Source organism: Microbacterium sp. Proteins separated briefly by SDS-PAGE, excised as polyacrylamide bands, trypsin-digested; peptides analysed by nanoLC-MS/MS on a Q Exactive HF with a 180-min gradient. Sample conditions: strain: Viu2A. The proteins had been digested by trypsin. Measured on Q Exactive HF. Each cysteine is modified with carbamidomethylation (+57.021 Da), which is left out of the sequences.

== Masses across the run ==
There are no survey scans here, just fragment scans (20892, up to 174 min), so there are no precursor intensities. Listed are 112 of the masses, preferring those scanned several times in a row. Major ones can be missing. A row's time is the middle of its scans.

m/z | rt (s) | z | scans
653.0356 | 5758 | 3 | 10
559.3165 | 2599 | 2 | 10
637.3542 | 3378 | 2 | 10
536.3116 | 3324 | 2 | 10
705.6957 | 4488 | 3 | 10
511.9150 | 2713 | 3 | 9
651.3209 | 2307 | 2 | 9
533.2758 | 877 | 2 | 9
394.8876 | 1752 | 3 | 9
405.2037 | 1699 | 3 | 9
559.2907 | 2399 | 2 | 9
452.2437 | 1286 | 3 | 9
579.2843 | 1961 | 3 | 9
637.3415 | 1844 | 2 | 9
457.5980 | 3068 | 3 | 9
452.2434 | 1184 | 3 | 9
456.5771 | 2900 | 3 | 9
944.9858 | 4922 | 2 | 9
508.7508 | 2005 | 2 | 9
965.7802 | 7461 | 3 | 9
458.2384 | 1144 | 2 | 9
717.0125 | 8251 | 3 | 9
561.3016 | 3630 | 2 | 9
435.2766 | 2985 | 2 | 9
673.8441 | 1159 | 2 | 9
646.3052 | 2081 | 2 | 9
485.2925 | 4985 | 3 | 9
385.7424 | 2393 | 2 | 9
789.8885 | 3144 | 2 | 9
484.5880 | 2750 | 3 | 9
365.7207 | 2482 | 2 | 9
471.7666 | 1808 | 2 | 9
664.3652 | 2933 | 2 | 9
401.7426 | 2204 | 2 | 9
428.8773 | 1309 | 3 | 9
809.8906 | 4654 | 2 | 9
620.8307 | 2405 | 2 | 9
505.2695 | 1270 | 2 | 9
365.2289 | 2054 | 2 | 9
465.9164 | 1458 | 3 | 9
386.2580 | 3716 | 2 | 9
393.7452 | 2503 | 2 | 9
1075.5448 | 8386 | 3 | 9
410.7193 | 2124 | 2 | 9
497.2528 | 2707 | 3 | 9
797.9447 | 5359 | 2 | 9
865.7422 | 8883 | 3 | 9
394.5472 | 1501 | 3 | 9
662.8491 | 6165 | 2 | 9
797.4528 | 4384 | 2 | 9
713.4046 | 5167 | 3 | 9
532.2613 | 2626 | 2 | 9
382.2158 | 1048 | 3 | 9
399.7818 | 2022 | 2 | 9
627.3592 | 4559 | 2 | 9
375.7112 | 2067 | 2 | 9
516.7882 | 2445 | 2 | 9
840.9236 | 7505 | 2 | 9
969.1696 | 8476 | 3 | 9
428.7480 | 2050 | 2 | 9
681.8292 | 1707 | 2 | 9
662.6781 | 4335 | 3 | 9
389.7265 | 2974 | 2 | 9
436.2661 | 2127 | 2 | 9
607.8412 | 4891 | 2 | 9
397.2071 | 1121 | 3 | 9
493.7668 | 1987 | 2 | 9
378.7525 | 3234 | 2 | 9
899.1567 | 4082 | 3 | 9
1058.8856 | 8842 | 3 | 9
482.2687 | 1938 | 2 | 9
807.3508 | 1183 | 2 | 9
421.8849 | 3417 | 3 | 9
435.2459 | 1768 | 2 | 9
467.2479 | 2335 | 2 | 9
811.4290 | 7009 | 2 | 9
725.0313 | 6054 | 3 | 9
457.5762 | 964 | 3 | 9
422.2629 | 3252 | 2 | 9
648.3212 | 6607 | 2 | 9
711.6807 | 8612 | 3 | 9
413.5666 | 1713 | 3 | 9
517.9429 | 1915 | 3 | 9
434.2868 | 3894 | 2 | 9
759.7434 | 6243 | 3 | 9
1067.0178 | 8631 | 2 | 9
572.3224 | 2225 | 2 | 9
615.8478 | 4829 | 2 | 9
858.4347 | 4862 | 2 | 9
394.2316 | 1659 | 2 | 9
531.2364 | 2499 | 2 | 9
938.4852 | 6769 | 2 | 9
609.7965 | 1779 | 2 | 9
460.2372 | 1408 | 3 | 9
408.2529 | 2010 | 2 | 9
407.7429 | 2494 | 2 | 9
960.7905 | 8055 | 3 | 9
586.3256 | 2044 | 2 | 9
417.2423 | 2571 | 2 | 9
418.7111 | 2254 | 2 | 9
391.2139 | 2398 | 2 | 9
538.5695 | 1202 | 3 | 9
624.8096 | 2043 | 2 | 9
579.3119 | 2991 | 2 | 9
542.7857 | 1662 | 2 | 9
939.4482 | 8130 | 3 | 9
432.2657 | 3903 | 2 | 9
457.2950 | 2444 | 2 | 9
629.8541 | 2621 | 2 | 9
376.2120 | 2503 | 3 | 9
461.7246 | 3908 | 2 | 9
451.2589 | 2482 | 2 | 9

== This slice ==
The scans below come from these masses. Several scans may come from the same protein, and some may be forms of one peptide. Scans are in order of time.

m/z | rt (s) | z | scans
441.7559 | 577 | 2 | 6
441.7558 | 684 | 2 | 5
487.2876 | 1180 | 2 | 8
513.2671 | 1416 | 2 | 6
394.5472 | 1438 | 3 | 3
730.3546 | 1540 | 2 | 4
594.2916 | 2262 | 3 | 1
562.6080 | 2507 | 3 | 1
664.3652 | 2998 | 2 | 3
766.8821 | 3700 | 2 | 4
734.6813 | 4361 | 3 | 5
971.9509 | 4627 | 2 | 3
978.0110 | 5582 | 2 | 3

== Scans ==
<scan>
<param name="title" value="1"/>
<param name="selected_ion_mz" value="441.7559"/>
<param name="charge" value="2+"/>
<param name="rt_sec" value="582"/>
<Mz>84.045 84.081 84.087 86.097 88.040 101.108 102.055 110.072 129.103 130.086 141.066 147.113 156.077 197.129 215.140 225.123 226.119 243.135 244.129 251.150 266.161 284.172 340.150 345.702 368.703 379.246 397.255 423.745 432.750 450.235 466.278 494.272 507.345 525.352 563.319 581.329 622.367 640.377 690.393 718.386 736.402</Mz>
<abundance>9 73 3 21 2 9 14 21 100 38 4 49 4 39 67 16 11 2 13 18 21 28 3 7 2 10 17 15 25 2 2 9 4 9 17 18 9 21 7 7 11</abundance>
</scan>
Possible peptides:
- ELDKLHK, 99%
From: 30S ribosomal protein S2 (rpsB, A0ACD4B1K3, Microbacterium maritypicum)
Marked peaks: 129.103 is y1-H2O, 84.081 is imm K-NH3, 215.140 is a2, 147.113 is y1, 130.086 is y1-NH3, 284.172 is y2, 432.750 is precursor-H2O++, 86.097 is imm L/I, 110.072 is imm H, 266.161 is y2-H2O, 640.377 is y5, 581.329 is b5-H2O, 251.150 is int(LH), 397.255 is y3, 225.123 is b2-H2O, 102.055 is a1, 244.129 is int(DK), 736.402 is b6, 379.246 is y3-H2O, 84.045 is imm E-H2O, 494.272 is int(DKLH), 525.352 is y4, 622.367 is y5-H2O, 101.108 is imm K, 718.386 is b6-H2O, 340.150 is b3-H2O, 243.135 is b2, 88.040 is imm D, 368.703 is b6++

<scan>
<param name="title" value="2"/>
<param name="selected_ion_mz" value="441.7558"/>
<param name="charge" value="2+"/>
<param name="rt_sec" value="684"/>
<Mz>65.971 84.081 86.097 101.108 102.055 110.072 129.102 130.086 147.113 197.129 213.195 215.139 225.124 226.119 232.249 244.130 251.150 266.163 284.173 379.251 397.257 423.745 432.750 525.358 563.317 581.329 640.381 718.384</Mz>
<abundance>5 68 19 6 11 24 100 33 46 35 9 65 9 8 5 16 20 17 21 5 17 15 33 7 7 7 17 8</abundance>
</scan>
Same precursor as scan 1, but 2 min later. The peaks in common include scan 1's y1, y2, y3, y4 and y5.
Possible peptides:
- ELDKLHK, 99%
From: 30S ribosomal protein S2 (rpsB, A0ACD4B1K3, Microbacterium maritypicum)
Marked peaks: 129.102 is y1-H2O, 84.081 is imm K-NH3, 215.139 is a2, 147.113 is y1, 432.750 is precursor-H2O++, 130.086 is y1-NH3, 110.072 is imm H, 284.173 is y2, 251.150 is int(LH), 86.097 is imm L/I, 397.257 is y3, 640.381 is y5, 266.163 is y2-H2O, 244.130 is int(DK), 102.055 is a1, 225.124 is b2-H2O, 718.384 is b6-H2O, 581.329 is b5-H2O, 525.358 is y4, 101.108 is imm K

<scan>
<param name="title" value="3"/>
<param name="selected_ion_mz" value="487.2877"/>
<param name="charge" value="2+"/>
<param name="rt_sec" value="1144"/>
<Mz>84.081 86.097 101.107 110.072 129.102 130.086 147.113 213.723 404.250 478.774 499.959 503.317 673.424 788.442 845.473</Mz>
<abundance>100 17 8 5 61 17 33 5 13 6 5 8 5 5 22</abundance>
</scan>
Possible peptides:
- KGDAVVGSIK, 99%
From: Transcription termination factor Rho (rho, A0A4Y4B8I8, Microbacterium maritypicum)
Marked peaks: 84.081 is imm K-NH3, 129.102 is y1-H2O, 147.113 is y1, 845.473 is y9, 86.097 is imm L/I, 130.086 is y1-NH3, 404.250 is y4, 101.107 is a1, 503.317 is y5, 478.774 is precursor-NH3++, 673.424 is y7

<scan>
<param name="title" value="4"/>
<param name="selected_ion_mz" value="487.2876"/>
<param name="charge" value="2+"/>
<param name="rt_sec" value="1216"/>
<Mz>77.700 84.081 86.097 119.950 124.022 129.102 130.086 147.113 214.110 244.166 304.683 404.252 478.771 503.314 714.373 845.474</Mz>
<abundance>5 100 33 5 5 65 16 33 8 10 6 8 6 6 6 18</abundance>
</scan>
The same precursor as scan 3. Shared peaks include scan 3's y1, y4, y5 and y9.
Possible peptides:
- KGDAVVGSIK, 99%
From: Transcription termination factor Rho (rho, A0A4Y4B8I8, Microbacterium maritypicum)
Marked peaks: 84.081 is imm K-NH3, 129.102 is y1-H2O, 86.097 is imm L/I, 147.113 is y1, 845.474 is y9, 130.086 is y1-NH3, 404.252 is y4, 503.314 is y5, 478.771 is precursor-NH3++, 714.373 is b8

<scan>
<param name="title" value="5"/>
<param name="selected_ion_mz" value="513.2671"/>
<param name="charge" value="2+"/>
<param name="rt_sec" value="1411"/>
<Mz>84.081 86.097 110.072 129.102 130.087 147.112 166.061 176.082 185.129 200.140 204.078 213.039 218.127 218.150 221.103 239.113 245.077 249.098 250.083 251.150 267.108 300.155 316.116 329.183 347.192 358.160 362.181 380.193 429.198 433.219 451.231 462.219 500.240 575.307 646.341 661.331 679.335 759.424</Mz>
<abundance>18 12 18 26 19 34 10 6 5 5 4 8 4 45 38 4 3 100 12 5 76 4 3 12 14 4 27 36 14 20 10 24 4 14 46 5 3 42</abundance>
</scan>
Possible peptides:
- EHLAIDEAK, 99%
From: 30S ribosomal protein S2 (rpsB, A0ACD4B1K3, Microbacterium maritypicum)
Marked peaks: 249.098 is b2-H2O, 267.108 is b2, 646.341 is y6, 218.150 is y2, 759.424 is y7, 380.193 is b3, 147.112 is y1, 362.181 is b3-H2O, 129.102 is y1-H2O, 462.219 is y4, 433.219 is b4-H2O, 130.087 is y1-NH3, 84.081 is imm K-NH3, 110.072 is imm H, 429.198 is int(AIDE), 575.307 is y5, 347.192 is y3, 86.097 is imm L/I, 329.183 is y3-H2O, 451.231 is b4, 661.331 is b6-H2O, 251.150 is int(HL), 200.140 is y2-H2O, 185.129 is int(LA), 358.160 is int(IDE), 300.155 is int(AID), 239.113 is a2, 245.077 is int(DE), 679.335 is b6, 316.116 is int(DEA)

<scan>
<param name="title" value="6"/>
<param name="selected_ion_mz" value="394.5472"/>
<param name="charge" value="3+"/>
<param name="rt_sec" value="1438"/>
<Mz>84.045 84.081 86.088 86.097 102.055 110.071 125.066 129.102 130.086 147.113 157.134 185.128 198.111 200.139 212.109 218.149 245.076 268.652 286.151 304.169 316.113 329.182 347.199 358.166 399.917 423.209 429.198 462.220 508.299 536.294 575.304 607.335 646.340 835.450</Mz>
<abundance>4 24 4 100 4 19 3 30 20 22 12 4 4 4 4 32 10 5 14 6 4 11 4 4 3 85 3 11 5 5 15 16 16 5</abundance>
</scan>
Compared with scan 5, this peptide measures about 156.10 Da heavier. The peaks in common include that scan's y1, y2, y4, y5 and y6. Moved by the same mass: that scan's b2 to 423.209 (b3 here), b3 to 536.294 (b4 here), b4 to 607.335 (b5 here), b6 to 835.450 (b7 here).
Possible peptides:
- REHLAIDEAK, 99%
From: 30S ribosomal protein S2 (rpsB, A0ACD4B1K3, Microbacterium maritypicum)
Marked peaks: 86.097 is imm L/I, 423.209 is b3, 218.149 is y2, 129.102 is y1-H2O, 84.081 is imm K-NH3, 147.113 is y1, 130.086 is y1-NH3, 110.071 is imm H, 607.335 is b5, 646.340 is y6, 575.304 is y5, 286.151 is b2, 157.134 is int(LA-CO), 329.182 is y3-H2O, 462.220 is y4, 245.076 is int(DE), 304.169 is b5++, 536.294 is b4, 835.450 is b7, 268.652 is b4++, 508.299 is a4, 102.055 is imm E, 212.109 is b3++, 316.113 is int(DEA), 185.128 is int(LA), 200.139 is y2-H2O, 84.045 is imm E-H2O, 429.198 is int(AIDE)

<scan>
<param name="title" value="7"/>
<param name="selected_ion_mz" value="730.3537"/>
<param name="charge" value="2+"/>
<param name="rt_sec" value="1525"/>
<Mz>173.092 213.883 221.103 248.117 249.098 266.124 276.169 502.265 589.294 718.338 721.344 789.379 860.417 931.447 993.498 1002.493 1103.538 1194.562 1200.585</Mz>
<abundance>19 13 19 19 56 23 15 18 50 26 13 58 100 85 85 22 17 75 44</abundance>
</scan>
Possible peptides:
- TASPTAAAAESPETR, 99%
From: Uncharacterized protein (MLI01_13060, A0A4Y4B3S5, Microbacterium maritypicum)
Marked peaks: 860.417 is y8, 931.447 is y9, 789.379 is y7, 589.294 is y5, 1200.585 is y12, 718.338 is y6, 1002.493 is y10, 173.092 is b2, 502.265 is y4, 1103.538 is y11, 276.169 is y2, 721.344 is precursor-H2O++

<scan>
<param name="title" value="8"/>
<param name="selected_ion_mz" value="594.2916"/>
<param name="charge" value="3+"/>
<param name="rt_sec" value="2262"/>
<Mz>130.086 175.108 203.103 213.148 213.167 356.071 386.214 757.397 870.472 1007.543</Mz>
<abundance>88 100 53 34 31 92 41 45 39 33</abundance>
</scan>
Possible peptides:
- TTEDNGGVHINSGIPNR, 90%
From: Neutral metalloproteinase (PWF71_01640, A0AAJ5VBV7, Microbacterium maritypicum)
Marked peaks: 175.108 is a2, 203.103 is b2, 757.397 is y7, 386.214 is y3, 870.472 is y8, 1007.543 is y9

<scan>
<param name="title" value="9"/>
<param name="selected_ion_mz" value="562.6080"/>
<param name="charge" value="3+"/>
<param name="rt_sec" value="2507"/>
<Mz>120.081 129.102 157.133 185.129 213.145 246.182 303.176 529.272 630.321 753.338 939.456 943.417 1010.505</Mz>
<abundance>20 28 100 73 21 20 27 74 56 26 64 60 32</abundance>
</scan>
Possible peptides:
- AARDELDDGLTPEQR, 90%
From: Uncharacterized protein (MLI01_13060, A0A4Y4B3S5, Microbacterium maritypicum)
Marked peaks: 529.272 is y4, 943.417 is b9, 630.321 is y5, 303.176 is y2, 753.338 is b7-H2O

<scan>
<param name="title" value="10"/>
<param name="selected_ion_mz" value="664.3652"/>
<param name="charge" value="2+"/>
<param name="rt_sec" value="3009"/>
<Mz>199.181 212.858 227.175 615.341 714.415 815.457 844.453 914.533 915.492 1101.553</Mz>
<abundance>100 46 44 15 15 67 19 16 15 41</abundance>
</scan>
Possible peptides:
- IIADAAAEGLQQK, 90%
From: 30S ribosomal protein S2 (rpsB, A0ACD4B1K3, Microbacterium maritypicum)
Marked peaks: 199.181 is a2, 227.175 is b2, 1101.553 is y11, 844.453 is y8, 915.492 is y9

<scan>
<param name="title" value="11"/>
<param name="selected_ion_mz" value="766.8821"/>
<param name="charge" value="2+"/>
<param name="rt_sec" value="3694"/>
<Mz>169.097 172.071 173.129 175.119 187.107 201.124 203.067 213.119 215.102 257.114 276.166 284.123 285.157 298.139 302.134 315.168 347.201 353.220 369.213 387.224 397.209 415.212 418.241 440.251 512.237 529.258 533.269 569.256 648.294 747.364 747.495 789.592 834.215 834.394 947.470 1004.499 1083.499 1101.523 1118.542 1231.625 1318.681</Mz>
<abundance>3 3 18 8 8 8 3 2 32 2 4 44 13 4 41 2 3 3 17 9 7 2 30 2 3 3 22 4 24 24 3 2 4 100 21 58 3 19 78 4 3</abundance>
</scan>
Possible peptides:
- VDSINGLSVDDAATR, 99%
From: Transcription termination factor Rho (rho, A0A4Y4B8I8, Microbacterium maritypicum)
Marked peaks: 834.394 is y8, 1118.542 is y11, 1004.499 is y10, 284.123 is b3-H2O, 302.134 is b3, 215.102 is b2, 418.241 is y4, 747.364 is y7, 648.294 is y6, 533.269 is y5, 947.470 is y9, 1101.523 is y11-NH3, 173.129 is int(SI-CO), 285.157 is int(ING), 201.124 is int(SI), 187.107 is a2, 175.119 is y1, 397.209 is b4-H2O, 1231.625 is y12, 276.166 is y2, 569.256 is b6-NH3, 172.071 is int(NG), 512.237 is b5-NH3, 529.258 is b5, 203.067 is int(DS), 347.201 is y3, 315.168 is int(SIN)

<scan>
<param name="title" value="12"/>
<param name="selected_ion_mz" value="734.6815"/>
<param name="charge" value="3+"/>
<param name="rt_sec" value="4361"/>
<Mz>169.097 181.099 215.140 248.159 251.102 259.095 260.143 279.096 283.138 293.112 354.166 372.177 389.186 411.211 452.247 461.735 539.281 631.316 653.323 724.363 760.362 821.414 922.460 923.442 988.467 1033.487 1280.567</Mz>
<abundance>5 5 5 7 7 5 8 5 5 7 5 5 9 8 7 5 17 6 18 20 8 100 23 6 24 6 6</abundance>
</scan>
Possible peptides:
- MKELEELDYETPANSGFTK, 99%
From: 30S ribosomal protein S2 (rpsB, A0ACD4B1K3, Microbacterium maritypicum)
Marked peaks: 821.414 is y8, 988.467 is b8, 922.460 is y9, 724.363 is y7, 653.323 is y6, 539.281 is y5, 389.186 is b3, 411.211 is y8++, 260.143 is b2, 760.362 is b6, 251.102 is int(DY-CO), 248.159 is y2, 452.247 is y4, 293.112 is int(YE), 1280.567 is b10, 631.316 is b5, 1033.487 is y10-H2O, 279.096 is int(DY), 169.097 is int(PA), 259.095 is int(EE), 354.166 is y7-NH3++, 283.138 is int(PAN), 372.177 is int(ELE), 461.735 is y9++

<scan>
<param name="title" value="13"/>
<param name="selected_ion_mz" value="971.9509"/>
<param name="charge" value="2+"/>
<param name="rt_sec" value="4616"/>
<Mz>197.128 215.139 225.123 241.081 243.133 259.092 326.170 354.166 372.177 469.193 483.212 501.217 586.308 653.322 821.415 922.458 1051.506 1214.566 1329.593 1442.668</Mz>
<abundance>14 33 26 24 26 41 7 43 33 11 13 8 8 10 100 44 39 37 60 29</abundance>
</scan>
Relative to scan 12, this peptide measures about 259.14 Da lighter. Shared peaks include that scan's y6, y8 and y9. Shifted by that mass: scan 12's b5 to 372.177 (b3 here), b6 to 501.217 (b4 here).
Possible peptides:
- ELEELDYETPANSGFTK, 99%
From: 30S ribosomal protein S2 (rpsB, A0ACD4B1K3, Microbacterium maritypicum)
Marked peaks: 821.415 is y8, 1329.593 is y12, 922.458 is y9, 354.166 is b3-H2O, 259.092 is int(EE), 1051.506 is y10, 1214.566 is y11, 215.139 is a2, 372.177 is b3, 1442.668 is y13, 225.123 is b2-H2O, 243.133 is b2, 241.081 is int(EE-H2O), 483.212 is b4-H2O, 653.322 is y6, 501.217 is b4

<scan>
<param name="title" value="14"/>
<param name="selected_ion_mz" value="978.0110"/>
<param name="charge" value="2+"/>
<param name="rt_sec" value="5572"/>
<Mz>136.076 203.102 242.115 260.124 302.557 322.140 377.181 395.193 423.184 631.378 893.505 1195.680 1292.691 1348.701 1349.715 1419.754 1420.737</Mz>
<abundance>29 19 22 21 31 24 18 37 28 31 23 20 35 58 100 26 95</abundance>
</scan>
Possible peptides:
- TTGYLAGPSDVYVSLGQVK, 90%
From: Transcription termination factor Rho (rho, A0A4Y4B8I8, Microbacterium maritypicum)
Marked peaks: 1348.701 is y13, 395.193 is a4, 631.378 is y6, 136.076 is imm Y, 423.184 is b4, 1419.754 is y14, 322.140 is int(TGY), 893.505 is y8, 242.115 is b3-H2O, 260.124 is b3, 203.102 is b2

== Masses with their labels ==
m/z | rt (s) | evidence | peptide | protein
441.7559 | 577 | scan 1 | ELDKLHK | rpsB
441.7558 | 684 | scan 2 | ELDKLHK | rpsB
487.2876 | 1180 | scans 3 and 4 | KGDAVVGSIK | rho
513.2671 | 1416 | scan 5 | EHLAIDEAK | rpsB
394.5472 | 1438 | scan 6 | REHLAIDEAK | rpsB
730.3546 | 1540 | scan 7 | TASPTAAAAESPETR | Uncharacterized protein (A0A4Y4B3S5)
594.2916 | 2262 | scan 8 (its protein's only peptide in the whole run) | TTEDNGGVHINSGIPNR | Neutral metalloproteinase (A0AAJ5VBV7) (rests on one peptide)
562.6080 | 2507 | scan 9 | AARDELDDGLTPEQR | Uncharacterized protein (A0A4Y4B3S5)
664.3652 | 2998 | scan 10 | IIADAAAEGLQQK | rpsB
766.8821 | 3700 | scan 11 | VDSINGLSVDDAATR | rho
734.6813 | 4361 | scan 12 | MKELEELDYETPANSGFTK | rpsB
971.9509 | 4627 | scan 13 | ELEELDYETPANSGFTK | rpsB
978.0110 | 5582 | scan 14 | TTGYLAGPSDVYVSLGQVK | rho

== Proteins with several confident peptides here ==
- Scans 1, 2, 5, 6, 10, 12 and 13: 6 peptides of 30S ribosomal protein S2 (rpsB, A0ACD4B1K3, Microbacterium maritypicum). These scans cover residues 114-132, 141-147, 169-178 and 217-229 of its 316 residues.
- Scans 3, 4, 11 and 14: 3 peptides of Transcription termination factor Rho (rho, A0A4Y4B8I8, Microbacterium maritypicum). These scans cover residues 268-286, 292-301 and 320-334 of its 636 residues.
- Scans 7 and 9: 2 peptides of Uncharacterized protein (MLI01_13060, A0A4Y4B3S5, Microbacterium maritypicum). These scans cover residues 155-184 of its 191 residues.